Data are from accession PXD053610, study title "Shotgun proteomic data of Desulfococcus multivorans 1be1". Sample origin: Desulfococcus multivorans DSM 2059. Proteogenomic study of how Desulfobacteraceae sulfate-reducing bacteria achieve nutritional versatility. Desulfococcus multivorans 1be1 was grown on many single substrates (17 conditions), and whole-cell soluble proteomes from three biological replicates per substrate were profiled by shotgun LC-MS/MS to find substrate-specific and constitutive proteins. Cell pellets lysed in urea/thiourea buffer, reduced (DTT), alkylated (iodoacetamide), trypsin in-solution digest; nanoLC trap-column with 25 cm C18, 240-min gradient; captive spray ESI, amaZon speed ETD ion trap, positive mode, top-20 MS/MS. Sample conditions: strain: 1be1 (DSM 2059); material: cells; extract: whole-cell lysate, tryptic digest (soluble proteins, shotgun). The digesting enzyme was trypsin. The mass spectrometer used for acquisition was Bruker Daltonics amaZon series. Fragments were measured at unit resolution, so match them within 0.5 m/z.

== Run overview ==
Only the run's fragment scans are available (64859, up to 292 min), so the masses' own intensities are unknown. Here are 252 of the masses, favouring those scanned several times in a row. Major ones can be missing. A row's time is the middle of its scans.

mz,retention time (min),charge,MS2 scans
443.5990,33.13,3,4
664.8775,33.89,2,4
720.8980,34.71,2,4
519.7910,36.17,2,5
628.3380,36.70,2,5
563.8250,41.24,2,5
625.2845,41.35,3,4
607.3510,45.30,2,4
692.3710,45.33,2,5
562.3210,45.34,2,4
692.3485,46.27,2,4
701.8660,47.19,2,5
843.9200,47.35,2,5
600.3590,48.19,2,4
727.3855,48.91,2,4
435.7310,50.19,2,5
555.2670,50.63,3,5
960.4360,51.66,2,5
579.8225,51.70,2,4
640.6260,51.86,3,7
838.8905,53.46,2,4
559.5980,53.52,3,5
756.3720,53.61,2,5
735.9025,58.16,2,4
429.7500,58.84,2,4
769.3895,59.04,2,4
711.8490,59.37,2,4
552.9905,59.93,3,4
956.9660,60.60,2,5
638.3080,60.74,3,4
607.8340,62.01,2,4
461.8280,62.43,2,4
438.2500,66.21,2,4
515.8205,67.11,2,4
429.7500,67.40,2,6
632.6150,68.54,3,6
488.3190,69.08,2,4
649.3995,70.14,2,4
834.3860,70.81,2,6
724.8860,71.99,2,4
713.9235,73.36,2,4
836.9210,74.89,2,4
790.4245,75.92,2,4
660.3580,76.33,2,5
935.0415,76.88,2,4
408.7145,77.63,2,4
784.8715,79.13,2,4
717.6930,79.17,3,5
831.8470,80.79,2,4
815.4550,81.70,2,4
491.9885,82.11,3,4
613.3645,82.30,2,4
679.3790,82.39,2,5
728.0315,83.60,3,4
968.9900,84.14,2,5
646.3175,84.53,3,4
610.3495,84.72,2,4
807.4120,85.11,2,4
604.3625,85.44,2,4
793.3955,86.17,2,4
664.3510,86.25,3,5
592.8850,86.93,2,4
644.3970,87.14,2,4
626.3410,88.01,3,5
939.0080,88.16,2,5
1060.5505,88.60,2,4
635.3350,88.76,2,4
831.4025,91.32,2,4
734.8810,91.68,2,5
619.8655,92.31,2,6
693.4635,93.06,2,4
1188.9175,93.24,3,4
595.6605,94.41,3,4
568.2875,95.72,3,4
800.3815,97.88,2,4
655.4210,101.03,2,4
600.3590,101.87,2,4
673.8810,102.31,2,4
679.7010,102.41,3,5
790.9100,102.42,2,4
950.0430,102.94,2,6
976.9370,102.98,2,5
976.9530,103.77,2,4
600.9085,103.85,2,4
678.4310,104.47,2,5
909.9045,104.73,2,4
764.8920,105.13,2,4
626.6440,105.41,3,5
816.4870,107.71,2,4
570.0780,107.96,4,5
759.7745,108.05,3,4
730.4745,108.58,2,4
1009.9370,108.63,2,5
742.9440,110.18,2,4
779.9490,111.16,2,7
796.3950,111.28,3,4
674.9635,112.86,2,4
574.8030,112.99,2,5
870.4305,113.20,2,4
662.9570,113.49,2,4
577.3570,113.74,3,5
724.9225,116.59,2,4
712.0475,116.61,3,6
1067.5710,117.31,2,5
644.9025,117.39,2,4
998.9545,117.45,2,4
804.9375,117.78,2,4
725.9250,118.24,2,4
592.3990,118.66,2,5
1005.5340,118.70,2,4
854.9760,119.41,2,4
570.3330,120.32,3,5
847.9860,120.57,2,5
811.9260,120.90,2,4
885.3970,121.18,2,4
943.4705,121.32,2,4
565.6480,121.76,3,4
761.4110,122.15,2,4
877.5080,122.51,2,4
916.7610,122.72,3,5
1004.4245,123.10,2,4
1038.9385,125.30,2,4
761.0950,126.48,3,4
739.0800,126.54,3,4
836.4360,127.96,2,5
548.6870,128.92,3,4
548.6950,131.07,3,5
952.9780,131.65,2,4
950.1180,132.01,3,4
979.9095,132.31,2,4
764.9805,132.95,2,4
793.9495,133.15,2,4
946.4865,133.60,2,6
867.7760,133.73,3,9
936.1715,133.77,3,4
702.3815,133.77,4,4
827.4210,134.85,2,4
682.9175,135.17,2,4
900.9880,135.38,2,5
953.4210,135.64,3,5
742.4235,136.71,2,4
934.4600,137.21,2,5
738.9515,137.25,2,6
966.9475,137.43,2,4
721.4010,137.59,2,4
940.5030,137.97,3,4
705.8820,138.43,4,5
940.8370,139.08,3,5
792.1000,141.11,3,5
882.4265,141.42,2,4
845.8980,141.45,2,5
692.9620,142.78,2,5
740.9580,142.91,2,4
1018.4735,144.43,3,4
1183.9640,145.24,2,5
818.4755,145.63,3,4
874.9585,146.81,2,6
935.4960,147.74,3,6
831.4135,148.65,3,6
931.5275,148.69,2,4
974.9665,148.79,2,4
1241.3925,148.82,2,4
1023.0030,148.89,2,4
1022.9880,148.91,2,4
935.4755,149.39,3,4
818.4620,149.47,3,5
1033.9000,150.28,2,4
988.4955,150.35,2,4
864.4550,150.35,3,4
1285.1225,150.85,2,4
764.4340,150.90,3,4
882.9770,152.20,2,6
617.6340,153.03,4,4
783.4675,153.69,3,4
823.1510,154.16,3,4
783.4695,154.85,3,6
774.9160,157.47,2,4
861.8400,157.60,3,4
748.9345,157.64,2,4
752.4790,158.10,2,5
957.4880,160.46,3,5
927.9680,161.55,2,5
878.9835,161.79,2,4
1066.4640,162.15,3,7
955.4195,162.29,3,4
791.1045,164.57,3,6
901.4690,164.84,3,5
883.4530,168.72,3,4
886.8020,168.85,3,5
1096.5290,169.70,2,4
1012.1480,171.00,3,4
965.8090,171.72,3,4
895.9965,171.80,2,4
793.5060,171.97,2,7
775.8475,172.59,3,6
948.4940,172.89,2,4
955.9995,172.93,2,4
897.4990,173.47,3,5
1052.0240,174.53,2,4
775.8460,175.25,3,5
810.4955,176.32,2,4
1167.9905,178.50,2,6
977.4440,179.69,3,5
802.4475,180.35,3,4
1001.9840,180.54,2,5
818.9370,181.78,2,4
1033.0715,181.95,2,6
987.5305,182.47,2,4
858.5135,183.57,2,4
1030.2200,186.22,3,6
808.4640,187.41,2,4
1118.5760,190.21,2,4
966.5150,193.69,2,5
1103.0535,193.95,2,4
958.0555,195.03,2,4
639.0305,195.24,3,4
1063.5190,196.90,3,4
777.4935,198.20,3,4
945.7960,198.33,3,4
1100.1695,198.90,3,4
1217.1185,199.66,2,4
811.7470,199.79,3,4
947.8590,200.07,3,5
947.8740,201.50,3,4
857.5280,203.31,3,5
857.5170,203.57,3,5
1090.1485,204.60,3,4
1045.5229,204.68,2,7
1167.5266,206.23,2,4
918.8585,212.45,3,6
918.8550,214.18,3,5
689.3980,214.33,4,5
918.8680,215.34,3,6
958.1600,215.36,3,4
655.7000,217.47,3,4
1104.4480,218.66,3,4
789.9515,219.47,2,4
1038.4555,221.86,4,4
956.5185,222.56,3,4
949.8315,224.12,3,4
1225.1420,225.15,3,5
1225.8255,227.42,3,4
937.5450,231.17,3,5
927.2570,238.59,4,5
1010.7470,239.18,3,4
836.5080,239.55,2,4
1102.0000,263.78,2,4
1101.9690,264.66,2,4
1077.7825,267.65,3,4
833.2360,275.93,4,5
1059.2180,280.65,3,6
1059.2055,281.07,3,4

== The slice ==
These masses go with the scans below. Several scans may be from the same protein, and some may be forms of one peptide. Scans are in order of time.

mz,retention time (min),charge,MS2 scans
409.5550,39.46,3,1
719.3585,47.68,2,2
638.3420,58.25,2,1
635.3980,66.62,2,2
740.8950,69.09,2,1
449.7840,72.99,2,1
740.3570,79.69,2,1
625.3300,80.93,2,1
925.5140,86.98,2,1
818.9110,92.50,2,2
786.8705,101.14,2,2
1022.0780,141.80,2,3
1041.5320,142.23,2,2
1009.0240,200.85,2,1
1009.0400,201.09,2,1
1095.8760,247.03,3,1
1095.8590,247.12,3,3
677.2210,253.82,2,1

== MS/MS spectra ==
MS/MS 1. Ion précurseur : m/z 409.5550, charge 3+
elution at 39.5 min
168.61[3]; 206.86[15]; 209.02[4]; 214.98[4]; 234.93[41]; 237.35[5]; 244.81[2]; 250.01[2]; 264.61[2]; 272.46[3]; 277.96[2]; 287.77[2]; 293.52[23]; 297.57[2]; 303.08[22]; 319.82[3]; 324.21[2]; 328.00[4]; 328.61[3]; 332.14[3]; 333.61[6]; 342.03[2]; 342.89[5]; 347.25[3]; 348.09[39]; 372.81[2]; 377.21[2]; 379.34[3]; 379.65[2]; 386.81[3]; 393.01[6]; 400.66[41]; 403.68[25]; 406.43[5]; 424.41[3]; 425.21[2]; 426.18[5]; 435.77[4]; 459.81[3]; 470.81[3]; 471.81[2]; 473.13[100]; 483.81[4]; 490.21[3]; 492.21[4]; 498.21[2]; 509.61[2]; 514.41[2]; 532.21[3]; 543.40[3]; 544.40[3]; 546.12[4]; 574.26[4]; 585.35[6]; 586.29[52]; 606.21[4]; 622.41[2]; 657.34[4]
Potential peptides: unknown

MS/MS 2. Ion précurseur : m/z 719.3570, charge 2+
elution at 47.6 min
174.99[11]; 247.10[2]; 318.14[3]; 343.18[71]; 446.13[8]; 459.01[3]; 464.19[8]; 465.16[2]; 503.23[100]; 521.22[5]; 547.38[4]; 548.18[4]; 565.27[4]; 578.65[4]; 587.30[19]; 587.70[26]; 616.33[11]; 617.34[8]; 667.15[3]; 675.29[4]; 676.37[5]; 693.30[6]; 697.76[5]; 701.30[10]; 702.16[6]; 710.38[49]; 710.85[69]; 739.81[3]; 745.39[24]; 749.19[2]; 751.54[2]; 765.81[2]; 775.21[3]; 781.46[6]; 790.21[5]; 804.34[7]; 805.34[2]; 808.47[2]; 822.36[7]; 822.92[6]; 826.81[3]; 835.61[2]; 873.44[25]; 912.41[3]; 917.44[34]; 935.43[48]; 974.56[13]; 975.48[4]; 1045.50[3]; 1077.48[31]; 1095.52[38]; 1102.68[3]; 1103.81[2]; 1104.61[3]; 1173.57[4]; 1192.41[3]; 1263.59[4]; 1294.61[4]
Potential peptides:
  YTAGATQEIC[Carbamidomethyl]PAR	0.99
What each peak is:
174.99	y1
247.10	b2-H2O
318.14	b3-H2O
343.18	y3
446.13	b5-H2O
464.19	b5
465.16	b5 isotope
503.23	y4
547.38	b6-H2O
565.27	b6
587.70	y11++
616.33	y5
675.29	b7-H2O
676.37	b7-NH3
693.30	b7
710.38	prec-H2O++
745.39	y6
804.34	b8-H2O
822.36	b8
873.44	y7
917.44	b9-H2O
935.43	b9
974.56	y8
975.48	y8 isotope
1045.50	y9
1077.48	b10-H2O
1095.52	b10
1102.68	y10
1103.81	y10 isotope
1173.57	y11
1192.41	b11
1263.59	b12

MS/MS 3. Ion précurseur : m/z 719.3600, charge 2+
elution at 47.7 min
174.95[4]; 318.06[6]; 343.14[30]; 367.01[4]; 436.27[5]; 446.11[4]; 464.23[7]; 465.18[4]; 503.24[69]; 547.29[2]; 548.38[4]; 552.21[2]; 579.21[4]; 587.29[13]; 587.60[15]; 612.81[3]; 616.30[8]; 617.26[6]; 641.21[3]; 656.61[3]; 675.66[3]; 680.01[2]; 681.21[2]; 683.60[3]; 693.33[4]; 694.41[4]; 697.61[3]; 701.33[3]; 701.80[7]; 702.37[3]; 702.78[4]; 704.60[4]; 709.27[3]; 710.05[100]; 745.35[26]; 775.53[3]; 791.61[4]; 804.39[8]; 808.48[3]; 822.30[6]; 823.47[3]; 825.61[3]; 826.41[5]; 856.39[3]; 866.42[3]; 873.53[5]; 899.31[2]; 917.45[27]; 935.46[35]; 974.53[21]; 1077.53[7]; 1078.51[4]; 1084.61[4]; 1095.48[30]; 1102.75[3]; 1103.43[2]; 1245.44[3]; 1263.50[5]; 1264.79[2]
Same precursor as scan 2 and at about the same time. Recurring here: scan 2's b12, y3, y4, y5, y6, y7, y8 and y11++.
Potential peptides:
  YTAGATQEIC[Carbamidomethyl]PAR	0.99
What each peak is:
318.06	b3-H2O
343.14	y3
436.27	a5
446.11	b5-H2O
464.23	b5
503.24	y4
547.29	b6-H2O
587.60	y11++
616.30	y5
693.33	b7
710.05	prec-H2O++
745.35	y6
804.39	b8-H2O
822.30	b8
823.47	b8 isotope
856.39	y7-NH3
873.53	y7
917.45	b9-H2O
935.46	b9
974.53	y8
1077.53	b10-H2O
1084.61	y10-H2O
1095.48	b10
1263.50	b12

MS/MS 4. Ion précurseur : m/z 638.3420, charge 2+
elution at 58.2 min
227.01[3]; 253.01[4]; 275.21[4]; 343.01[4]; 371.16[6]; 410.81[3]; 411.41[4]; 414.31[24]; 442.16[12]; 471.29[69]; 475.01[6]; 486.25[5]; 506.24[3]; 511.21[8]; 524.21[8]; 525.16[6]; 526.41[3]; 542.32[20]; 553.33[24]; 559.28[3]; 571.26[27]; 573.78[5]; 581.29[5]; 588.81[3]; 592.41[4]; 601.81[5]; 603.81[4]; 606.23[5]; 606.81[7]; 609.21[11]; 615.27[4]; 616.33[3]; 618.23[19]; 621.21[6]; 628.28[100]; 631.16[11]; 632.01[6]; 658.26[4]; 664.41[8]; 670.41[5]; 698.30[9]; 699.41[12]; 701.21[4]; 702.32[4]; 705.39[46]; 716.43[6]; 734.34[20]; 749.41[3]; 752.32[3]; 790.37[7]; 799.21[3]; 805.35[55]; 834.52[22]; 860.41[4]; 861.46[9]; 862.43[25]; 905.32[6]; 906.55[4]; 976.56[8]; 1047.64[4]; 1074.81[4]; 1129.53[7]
Potential peptides:
  VAEAAEYAGPGLK	0.99
What each peak is:
371.16	b4
414.31	y4
442.16	b5
471.29	y5
542.32	y6
553.33	y11++ or b6-H2O
571.26	b6
588.81	y12++
705.39	y7
716.43	b7-H2O
734.34	b7
805.35	b8
834.52	y8
862.43	b9
976.56	y10
1129.53	b12

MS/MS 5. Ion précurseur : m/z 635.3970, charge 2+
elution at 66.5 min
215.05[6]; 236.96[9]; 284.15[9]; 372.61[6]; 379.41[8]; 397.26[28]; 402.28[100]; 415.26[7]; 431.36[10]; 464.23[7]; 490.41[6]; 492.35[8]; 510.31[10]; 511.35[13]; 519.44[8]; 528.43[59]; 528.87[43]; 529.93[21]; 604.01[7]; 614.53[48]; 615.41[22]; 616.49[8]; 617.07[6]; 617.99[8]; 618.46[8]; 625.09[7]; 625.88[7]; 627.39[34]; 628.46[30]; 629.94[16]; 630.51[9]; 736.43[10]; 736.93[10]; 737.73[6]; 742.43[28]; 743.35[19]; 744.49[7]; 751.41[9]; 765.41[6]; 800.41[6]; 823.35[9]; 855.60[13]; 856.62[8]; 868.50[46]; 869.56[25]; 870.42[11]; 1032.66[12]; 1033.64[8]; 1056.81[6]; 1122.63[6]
Potential peptides:
  TLSIIKPDGVAR	0.90
What each peak is:
215.05	b2
284.15	b3-H2O
397.26	b4-H2O
402.28	y4
415.26	b4
510.31	b5-H2O
511.35	b5-NH3
519.44	y10-H2O++
528.43	b5
614.53	y6
615.41	y6 isotope
736.43	b7-NH3
742.43	y7
855.60	y8
856.62	y8 isotope
868.50	b8
869.56	b8 isotope

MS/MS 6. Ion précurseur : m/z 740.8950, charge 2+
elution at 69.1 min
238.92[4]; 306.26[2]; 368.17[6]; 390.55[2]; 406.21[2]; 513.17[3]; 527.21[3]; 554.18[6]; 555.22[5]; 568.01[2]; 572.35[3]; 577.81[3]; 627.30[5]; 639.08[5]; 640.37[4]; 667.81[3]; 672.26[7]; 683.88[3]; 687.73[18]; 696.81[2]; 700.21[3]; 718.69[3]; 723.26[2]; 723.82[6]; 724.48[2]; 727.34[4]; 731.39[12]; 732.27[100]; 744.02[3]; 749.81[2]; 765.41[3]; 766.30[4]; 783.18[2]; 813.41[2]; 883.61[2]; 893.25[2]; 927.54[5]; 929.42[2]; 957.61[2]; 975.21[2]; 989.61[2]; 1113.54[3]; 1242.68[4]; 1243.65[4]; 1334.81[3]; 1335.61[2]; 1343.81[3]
Potential peptides:
  HTEWPQIQASGVK	0.99
What each peak is:
368.17	b3
554.18	b4
572.35	y6-NH3
732.27	prec-H2O++
813.41	y8-NH3
927.54	y9
1113.54	y10
1242.68	y11
1334.81	b12
1343.81	y12

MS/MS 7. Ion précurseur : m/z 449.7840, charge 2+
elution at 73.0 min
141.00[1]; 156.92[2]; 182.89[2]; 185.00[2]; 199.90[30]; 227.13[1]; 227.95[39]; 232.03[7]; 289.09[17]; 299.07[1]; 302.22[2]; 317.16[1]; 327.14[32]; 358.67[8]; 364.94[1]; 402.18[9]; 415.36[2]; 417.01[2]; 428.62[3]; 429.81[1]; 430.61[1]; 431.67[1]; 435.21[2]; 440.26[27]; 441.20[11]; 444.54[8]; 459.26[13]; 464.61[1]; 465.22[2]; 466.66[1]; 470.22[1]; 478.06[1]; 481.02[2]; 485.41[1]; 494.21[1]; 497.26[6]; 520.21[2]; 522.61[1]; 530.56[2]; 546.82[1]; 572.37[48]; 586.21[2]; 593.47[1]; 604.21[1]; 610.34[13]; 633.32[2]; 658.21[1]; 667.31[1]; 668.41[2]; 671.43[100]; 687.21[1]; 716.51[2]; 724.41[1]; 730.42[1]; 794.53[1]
Potential peptides:
  NIVIGLGGR	0.99
What each peak is:
199.90	a2
227.95	b2
232.03	y2
289.09	y3
327.14	b3
402.18	y4
440.26	b4
459.26	y5
497.26	b5
572.37	y6
610.34	b6
671.43	y7

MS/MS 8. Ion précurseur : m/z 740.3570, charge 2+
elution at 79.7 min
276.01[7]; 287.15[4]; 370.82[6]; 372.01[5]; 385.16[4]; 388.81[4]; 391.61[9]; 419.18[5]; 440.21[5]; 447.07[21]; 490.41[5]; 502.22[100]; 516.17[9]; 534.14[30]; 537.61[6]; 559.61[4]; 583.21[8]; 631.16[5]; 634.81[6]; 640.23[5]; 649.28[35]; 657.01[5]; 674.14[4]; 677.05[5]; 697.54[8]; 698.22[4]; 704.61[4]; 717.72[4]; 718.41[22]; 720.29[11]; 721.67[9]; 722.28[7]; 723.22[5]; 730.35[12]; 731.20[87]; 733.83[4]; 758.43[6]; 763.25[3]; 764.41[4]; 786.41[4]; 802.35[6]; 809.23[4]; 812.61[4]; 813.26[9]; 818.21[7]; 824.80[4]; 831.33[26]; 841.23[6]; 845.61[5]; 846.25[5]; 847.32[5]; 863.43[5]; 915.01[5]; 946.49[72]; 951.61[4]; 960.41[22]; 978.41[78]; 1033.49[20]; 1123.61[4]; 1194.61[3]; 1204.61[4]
Potential peptides:
  LSDMSPEAFPEEK	0.99
What each peak is:
276.01	y2
419.18	a4
447.07	b4
502.22	y4
516.17	b5-H2O
534.14	b5
583.21	y10++
640.23	y11++
649.28	y5
720.29	y6
731.20	prec-H2O++
813.26	b8-H2O
831.33	b8
946.49	y8
960.41	b9-H2O
978.41	b9
1033.49	y9
1204.61	b11

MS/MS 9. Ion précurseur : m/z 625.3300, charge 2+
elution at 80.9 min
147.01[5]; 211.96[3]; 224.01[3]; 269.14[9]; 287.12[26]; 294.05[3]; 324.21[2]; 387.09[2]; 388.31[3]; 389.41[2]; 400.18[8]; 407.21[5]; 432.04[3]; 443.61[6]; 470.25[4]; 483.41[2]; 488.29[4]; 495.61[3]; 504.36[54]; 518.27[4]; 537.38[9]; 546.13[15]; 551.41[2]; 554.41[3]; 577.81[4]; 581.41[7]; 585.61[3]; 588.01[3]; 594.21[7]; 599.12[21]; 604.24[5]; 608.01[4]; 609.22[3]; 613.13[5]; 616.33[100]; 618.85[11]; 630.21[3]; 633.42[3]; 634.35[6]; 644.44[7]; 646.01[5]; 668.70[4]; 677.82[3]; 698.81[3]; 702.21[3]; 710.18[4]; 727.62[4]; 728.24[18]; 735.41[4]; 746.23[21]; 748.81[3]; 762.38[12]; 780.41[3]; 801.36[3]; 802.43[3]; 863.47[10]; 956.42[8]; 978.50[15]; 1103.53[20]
Potential peptides:
  GTIDTEEPIFK	0.99
What each peak is:
147.01	y1
294.05	y2
387.09	b4
407.21	y3
470.25	b5-H2O
488.29	b5
504.36	y4
537.38	y9-H2O++
546.13	y9++
599.12	b6-H2O
616.33	prec-H2O++
633.42	y5
728.24	b7-H2O
746.23	b7
762.38	y6
863.47	y7
956.42	b9
978.50	y8
1103.53	b10

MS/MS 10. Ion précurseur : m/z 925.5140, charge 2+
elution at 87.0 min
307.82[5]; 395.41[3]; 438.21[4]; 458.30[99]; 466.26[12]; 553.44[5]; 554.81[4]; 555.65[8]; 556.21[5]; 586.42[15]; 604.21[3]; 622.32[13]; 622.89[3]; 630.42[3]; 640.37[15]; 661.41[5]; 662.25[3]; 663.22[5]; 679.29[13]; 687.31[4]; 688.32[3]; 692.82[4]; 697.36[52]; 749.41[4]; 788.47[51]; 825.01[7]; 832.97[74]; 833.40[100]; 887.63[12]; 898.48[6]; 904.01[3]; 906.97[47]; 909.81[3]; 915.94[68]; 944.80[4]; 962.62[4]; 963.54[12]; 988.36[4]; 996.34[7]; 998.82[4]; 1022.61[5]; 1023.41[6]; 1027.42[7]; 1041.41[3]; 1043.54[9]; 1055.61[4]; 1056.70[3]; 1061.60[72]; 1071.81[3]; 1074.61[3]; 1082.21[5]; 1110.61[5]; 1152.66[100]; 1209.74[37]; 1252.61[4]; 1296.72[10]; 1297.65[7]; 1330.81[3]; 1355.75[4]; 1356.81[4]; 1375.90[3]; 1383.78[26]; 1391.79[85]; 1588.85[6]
Potential peptides:
  IAPAISSGPPAVTTQPVSR isolated at M+1	0.99
What each peak is:
458.30	y4
466.26	b5
553.44	b6
586.42	y5
622.32	b7-H2O
640.37	b7
679.29	b8-H2O
687.31	y6
697.36	b8
788.47	y7
833.40	y17++
887.63	y8
915.94	prec-H2O++
962.62	b11
1043.54	b12-H2O
1055.61	y10
1056.70	y10 isotope
1061.60	b12
1152.66	y11
1209.74	y12
1296.72	y13
1297.65	y13 isotope
1383.78	y14
1391.79	b15

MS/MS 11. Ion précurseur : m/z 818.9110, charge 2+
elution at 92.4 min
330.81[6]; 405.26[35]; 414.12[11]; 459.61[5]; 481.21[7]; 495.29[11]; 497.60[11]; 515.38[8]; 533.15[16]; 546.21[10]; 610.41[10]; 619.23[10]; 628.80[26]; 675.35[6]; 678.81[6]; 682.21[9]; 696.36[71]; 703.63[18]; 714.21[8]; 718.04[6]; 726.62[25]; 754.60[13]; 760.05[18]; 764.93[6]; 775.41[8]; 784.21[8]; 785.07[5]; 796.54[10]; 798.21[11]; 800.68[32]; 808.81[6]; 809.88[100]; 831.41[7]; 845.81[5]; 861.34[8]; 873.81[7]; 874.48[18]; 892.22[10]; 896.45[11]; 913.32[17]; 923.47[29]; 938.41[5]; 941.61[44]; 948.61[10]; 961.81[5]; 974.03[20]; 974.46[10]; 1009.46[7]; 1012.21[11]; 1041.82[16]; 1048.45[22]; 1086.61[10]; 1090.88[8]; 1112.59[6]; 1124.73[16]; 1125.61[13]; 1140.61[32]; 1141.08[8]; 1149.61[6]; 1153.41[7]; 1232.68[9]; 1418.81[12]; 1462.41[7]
Potential peptides:
  AIAGTVDDVVYQTER	0.99
What each peak is:
405.26	y3
414.12	b5
495.29	b6-H2O
515.38	y4-H2O
533.15	y4
610.41	b7-H2O
696.36	y5
718.04	y13-H2O++
809.88	prec-H2O++
923.47	b10-H2O
941.61	b10
1009.46	y8
1086.61	b11-H2O
1124.73	y9
1125.61	y9 isotope
1232.68	b12

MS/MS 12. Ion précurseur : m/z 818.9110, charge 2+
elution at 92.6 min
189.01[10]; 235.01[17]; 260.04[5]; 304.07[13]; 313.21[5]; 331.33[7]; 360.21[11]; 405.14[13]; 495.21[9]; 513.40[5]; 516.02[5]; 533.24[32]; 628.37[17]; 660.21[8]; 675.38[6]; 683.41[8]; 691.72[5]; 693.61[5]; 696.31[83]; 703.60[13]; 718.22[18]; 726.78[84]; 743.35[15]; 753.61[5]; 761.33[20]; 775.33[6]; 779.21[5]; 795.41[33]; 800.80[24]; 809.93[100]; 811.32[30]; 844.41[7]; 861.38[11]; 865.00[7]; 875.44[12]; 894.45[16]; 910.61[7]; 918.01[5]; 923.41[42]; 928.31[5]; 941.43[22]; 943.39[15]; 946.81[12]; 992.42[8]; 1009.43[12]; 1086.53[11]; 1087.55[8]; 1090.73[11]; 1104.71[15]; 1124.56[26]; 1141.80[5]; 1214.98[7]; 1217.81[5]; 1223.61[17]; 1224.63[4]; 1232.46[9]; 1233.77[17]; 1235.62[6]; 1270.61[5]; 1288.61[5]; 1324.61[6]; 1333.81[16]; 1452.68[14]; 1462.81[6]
The same precursor as scan 11 and at about the same time. Shared peaks include scan 11's b10, b12, y3, y4, y5, y8 and y9.
Potential peptides:
  AIAGTVDDVVYQTER	0.99
What each peak is:
304.07	y2
313.21	b4
405.14	y3
495.21	b6-H2O
513.40	b6
533.24	y4
628.37	b7
696.31	y5
726.78	y13++
743.35	b8
795.41	y6
809.93	prec-H2O++
894.45	y7
923.41	b10-H2O
941.43	b10
992.42	y8-NH3
1009.43	y8
1086.53	b11-H2O
1087.55	b11-H2O isotope
1124.56	y9
1223.61	y10
1224.63	y10 isotope
1232.46	b12
1324.61	y11
1452.68	y13
1462.81	b14

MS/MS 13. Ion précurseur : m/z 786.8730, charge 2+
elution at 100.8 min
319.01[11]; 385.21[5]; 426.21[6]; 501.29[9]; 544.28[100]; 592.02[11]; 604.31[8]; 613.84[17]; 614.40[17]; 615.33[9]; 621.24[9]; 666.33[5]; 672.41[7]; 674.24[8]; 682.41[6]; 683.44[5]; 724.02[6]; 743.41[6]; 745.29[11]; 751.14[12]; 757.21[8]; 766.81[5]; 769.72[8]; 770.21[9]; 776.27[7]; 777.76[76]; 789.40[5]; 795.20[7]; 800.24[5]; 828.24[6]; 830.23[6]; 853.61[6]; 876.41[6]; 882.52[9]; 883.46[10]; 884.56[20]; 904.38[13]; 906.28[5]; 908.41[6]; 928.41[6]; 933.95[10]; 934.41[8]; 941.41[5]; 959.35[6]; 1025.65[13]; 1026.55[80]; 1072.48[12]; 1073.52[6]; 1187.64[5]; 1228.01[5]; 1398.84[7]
Potential peptides:
  GC[Carbamidomethyl]ENMVHMINVIR	0.95
What each peak is:
319.01	a3
501.29	y4
592.02	b5
613.84	y10++
614.40	y5
615.33	y5 isotope
674.24	b6-NH3
745.29	y6
777.76	prec-H2O++
800.24	a7
828.24	b7
882.52	y7
941.41	b8-H2O
959.35	b8
1072.48	b9
1073.52	b9 isotope

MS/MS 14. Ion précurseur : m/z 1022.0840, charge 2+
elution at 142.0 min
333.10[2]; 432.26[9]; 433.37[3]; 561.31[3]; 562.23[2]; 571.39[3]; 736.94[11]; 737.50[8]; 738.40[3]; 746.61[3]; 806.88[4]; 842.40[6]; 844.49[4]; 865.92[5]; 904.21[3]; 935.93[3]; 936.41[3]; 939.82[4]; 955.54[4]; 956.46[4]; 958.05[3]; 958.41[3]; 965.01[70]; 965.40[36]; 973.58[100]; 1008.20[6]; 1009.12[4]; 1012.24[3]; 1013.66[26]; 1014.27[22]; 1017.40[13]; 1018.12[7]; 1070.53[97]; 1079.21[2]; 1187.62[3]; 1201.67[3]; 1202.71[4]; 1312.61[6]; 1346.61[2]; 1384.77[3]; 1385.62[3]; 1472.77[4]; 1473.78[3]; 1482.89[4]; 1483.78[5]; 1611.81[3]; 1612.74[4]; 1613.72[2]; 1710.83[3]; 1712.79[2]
Potential peptides: no peptide assigned

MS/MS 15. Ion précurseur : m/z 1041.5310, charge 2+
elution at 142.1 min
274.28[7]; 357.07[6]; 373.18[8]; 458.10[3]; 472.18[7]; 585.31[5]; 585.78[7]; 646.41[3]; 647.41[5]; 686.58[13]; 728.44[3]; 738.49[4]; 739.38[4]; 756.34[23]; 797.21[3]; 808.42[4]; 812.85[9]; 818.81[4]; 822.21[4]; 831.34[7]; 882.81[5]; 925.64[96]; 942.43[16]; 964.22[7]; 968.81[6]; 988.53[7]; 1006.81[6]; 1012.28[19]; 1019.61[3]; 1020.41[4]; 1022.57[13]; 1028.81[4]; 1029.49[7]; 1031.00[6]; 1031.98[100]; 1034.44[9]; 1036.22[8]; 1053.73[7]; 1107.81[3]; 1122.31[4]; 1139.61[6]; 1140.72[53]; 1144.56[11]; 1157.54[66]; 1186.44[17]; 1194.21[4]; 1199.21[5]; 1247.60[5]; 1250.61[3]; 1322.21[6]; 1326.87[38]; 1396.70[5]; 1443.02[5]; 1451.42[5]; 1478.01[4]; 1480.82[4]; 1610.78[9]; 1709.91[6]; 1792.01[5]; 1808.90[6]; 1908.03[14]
Potential peptides:
  VQDDQGIWSQPAATLVVVR	0.99
What each peak is:
274.28	y2
373.18	y3
458.10	b4
585.31	y5
686.58	y6
728.44	a7
738.49	b7-H2O
739.38	b7-NH3
756.34	b7
812.85	y15++
925.64	y9
942.43	b8
1029.49	b9
1053.73	y10
1139.61	b10-H2O
1140.72	y11
1157.54	b10
1326.87	y12
1396.70	b13
1480.82	b14-NH3
1610.78	b15
1709.91	b16
1792.01	b17-NH3
1808.90	b17
1908.03	b18

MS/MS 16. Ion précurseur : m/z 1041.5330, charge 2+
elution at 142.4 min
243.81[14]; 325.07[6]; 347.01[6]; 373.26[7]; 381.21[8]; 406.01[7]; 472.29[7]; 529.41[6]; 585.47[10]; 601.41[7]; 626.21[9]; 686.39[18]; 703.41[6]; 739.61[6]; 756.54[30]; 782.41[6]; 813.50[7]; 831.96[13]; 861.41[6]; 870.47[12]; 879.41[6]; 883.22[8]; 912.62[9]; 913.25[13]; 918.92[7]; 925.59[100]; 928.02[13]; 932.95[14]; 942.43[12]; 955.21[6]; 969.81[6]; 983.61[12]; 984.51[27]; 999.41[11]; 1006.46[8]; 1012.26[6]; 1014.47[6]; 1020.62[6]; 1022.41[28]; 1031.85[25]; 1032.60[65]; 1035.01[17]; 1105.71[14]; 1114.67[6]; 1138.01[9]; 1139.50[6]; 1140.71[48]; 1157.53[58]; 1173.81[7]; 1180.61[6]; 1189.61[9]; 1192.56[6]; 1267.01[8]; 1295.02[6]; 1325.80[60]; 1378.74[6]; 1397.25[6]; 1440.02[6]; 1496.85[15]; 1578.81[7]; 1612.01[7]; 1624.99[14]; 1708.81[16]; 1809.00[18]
The same precursor as scan 15 and at about the same time. Shared peaks include scan 15's b8, b10, b17, y3, y5, y6, y9 and y11.
Potential peptides:
  VQDDQGIWSQPAATLVVVR	0.99
What each peak is:
325.07	b3-H2O
373.26	y3
472.29	y4
585.47	y5
626.21	b6-NH3
686.39	y6
739.61	y7-H2O
756.54	b7
870.47	y16++
925.59	y9
928.02	y17++
942.43	b8
1032.60	prec-H2O++
1139.50	b10-H2O
1140.71	y11
1157.53	b10
1325.80	b12
1378.74	b13-H2O
1496.85	y14
1624.99	y15
1809.00	b17

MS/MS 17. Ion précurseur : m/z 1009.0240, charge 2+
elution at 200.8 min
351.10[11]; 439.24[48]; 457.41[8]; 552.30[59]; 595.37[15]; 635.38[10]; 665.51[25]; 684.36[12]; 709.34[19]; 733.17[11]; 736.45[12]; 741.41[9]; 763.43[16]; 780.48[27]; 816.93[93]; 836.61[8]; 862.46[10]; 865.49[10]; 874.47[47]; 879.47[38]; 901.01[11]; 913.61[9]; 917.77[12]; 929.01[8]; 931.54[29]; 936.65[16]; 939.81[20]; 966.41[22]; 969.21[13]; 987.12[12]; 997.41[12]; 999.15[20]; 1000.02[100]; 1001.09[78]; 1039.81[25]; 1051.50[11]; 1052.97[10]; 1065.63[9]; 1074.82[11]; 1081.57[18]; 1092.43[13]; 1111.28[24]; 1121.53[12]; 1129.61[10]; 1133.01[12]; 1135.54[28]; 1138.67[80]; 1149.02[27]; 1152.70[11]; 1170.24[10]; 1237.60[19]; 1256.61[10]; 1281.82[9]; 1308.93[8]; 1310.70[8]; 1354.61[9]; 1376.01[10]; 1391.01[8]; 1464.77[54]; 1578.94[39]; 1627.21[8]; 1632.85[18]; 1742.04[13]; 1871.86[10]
Potential peptides:
  GVLDPLNAVSDAEALLYEK	0.99
What each peak is:
439.24	y3
552.30	y4
595.37	b6
665.51	y5
709.34	b7
736.45	y6
763.43	b8-NH3
780.48	b8
816.93	y15++
862.46	b9-NH3
865.49	y7
874.47	y16++
879.47	b9
936.65	y8
966.41	b10
1000.02	prec-H2O++
1051.50	y9
1081.57	b11
1121.53	y10-NH3
1135.54	b12-NH3
1138.67	y10
1152.70	b12
1237.60	y11
1578.94	b16
1632.85	y15
1742.04	b17

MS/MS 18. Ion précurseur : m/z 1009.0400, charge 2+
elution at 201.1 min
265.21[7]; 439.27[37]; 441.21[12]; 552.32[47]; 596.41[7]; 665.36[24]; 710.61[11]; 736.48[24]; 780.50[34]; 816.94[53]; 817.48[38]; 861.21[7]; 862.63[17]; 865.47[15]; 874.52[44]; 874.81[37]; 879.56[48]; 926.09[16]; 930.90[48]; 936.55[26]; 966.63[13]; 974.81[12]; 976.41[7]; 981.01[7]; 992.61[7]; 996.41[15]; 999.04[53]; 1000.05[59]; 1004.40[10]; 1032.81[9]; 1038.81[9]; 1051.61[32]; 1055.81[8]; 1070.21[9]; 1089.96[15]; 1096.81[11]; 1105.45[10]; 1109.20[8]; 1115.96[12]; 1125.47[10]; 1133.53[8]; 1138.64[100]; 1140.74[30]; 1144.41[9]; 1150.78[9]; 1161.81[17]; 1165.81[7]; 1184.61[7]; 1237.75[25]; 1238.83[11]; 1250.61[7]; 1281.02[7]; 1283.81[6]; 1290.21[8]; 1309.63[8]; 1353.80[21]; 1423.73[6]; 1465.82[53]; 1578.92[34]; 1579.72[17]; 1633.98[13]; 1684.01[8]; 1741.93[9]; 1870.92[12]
The same precursor as scan 17 and at about the same time. Recurring here: that scan's y6, y7, y8, y9, y10, y11, y15++ and y16++.
Potential peptides:
  GVLDPLNAVSDAEALLYEK	0.99
What each peak is:
439.27	y3
552.32	y4
665.36	y5
736.48	y6
780.50	b8
816.94	y15++
862.63	b9-NH3
865.47	y7
874.52	y16++
879.56	b9
930.90	y17++
936.55	y8
966.63	b10
981.01	y18++
1000.05	prec-H2O++
1051.61	y9
1138.64	y10
1237.75	y11
1238.83	y11 isotope
1465.82	b15
1578.92	b16
1741.93	b17
1870.92	b18

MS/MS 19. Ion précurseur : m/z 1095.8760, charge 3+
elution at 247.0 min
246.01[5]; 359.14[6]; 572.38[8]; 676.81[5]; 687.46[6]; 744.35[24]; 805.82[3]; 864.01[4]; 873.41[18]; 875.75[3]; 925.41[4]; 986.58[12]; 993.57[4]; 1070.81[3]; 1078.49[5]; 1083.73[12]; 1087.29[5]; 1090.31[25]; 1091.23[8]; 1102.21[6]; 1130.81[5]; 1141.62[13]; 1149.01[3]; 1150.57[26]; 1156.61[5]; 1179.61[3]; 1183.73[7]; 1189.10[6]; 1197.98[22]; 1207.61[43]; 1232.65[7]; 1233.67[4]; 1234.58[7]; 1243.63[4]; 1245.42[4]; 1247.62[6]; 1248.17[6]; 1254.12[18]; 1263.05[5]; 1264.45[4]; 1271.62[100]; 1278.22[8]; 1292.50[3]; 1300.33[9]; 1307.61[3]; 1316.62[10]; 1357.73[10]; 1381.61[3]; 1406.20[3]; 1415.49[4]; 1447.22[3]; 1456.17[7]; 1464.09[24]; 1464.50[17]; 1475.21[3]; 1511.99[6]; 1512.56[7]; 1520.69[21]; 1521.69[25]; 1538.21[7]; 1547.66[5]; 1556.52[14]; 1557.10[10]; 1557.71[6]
Potential peptides:
  ERPFFDSLTTFMSSGPAVVMVLEGDNVIAR	0.90
What each peak is:
246.01	y2
359.14	y3
572.38	y5
687.46	y6
744.35	y7
864.01	y17++
873.41	y8
986.58	y9
1090.31	prec-H2O+++
1141.62	b21-H2O++
1150.57	b21++
1197.98	b22-H2O++
1247.62	y24++
1271.62	b23++
1300.33	b24++
1357.73	b25++
1464.09	b27++
1520.69	b28++
1556.52	b29++

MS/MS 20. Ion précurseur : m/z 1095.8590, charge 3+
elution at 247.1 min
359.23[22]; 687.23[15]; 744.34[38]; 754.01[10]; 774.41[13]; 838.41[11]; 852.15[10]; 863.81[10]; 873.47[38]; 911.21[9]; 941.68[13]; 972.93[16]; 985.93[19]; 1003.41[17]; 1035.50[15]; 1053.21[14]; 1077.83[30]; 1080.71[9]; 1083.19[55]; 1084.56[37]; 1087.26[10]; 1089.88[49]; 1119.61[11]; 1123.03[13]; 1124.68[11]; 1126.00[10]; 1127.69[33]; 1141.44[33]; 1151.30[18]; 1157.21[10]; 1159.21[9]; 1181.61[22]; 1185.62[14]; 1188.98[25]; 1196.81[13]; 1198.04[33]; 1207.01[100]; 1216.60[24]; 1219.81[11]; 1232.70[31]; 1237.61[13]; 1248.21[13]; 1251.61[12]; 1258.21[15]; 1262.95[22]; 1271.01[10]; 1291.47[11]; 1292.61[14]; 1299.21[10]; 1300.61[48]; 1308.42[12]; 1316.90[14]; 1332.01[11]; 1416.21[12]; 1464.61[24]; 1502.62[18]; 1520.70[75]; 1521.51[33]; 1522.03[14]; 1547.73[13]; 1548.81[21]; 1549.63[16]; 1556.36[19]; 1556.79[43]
The same precursor as scan 19 and at about the same time. Recurring here: scan 19's b24++, b28++, b29++, y3, y6, y7, y8 and y17++.
Potential peptides:
  ERPFFDSLTTFMSSGPAVVMVLEGDNVIAR	0.90
What each peak is:
359.23	y3
687.23	y6
744.34	y7
774.41	b6-H2O
863.81	y17++
873.47	y8
972.93	y19++
985.93	b18++
1035.50	b19++
1053.21	y29+++
1089.88	prec-H2O+++
1141.44	b21-H2O++
1198.04	b22-H2O++
1207.01	b22++
1216.60	y11
1300.61	b24++
1464.61	b27++
1520.70	b28++
1556.36	b29++

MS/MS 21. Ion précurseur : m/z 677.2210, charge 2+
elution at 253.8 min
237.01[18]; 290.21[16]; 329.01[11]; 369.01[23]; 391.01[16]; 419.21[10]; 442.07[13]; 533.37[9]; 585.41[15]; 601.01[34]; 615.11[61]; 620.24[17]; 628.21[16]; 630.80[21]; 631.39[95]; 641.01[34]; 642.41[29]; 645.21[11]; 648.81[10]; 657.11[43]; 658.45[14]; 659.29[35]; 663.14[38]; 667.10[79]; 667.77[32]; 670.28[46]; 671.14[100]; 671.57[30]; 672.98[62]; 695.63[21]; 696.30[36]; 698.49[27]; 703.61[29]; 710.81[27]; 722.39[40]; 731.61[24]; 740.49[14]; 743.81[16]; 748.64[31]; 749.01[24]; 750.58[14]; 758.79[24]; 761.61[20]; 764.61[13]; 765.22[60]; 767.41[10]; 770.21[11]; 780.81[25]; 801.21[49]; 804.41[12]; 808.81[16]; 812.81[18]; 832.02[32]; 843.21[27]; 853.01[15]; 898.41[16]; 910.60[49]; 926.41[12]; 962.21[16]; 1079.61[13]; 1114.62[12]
Potential peptides: unidentified

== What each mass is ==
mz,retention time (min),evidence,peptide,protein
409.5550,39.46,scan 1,unknown,-
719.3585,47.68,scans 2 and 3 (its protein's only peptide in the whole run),YTAGATQEIC[Carbamidomethyl]PAR,ddl (rests on one peptide)
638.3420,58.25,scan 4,VAEAAEYAGPGLK,Carbon monoxide dehydrogenase (S7USS9)
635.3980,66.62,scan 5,TLSIIKPDGVAR,ndk
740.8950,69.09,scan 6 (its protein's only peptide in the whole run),HTEWPQIQASGVK,"CRISPR-associated RAMP protein, Cmr4 family (S7ULT9) (rests on one peptide)"
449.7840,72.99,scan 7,NIVIGLGGR,fhs
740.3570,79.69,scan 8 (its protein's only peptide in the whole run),LSDMSPEAFPEEK,Type I restriction enzyme R protein N-terminal domain-containing protein (S7TCA8) (rests on one peptide)
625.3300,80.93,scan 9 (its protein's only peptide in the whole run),GTIDTEEPIFK,Putative GAF sensor protein (S7TDS1) (rests on one peptide)
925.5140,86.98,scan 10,IAPAISSGPPAVTTQPVSR isolated at M+1,Di-glucose binding within endoplasmic reticulum (S7TFM9)
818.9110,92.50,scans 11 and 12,AIAGTVDDVVYQTER,Di-glucose binding within endoplasmic reticulum (S7TFM9)
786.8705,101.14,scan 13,GC[Carbamidomethyl]ENMVHMINVIR,fhs
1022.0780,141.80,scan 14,unknown,-
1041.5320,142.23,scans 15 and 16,VQDDQGIWSQPAATLVVVR,Di-glucose binding within endoplasmic reticulum (S7TFM9)
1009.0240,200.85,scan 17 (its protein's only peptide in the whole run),GVLDPLNAVSDAEALLYEK,Acetyl-CoA dehydrogenase-like C-terminal domain containing protein (S7VKB5) (rests on one peptide)
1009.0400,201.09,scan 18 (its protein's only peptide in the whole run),GVLDPLNAVSDAEALLYEK,Acetyl-CoA dehydrogenase-like C-terminal domain containing protein (S7VKB5) (rests on one peptide)
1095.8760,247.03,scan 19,ERPFFDSLTTFMSSGPAVVMVLEGDNVIAR,ndk
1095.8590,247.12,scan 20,ERPFFDSLTTFMSSGPAVVMVLEGDNVIAR,ndk
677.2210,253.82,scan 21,unknown,-

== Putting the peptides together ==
- Scans 5, 19 and 20: 2 peptides of Nucleoside diphosphate kinase (ndk, S7V2F0). These scans cover residues 5-16 and 55-84 of its 140 residues.
- Scans 7 and 13: 2 peptides of Formate--tetrahydrofolate ligase (fhs, S7U0Q0). These scans cover residues 198-206 and 386-398 of its 587 residues.
- Scans 10, 11, 12, 15 and 16: 3 peptides of Di-glucose binding within endoplasmic reticulum (dsmv_0737, S7TFM9). These scans cover residues 252-270, 700-718 and 1203-1217 of its 2285 residues.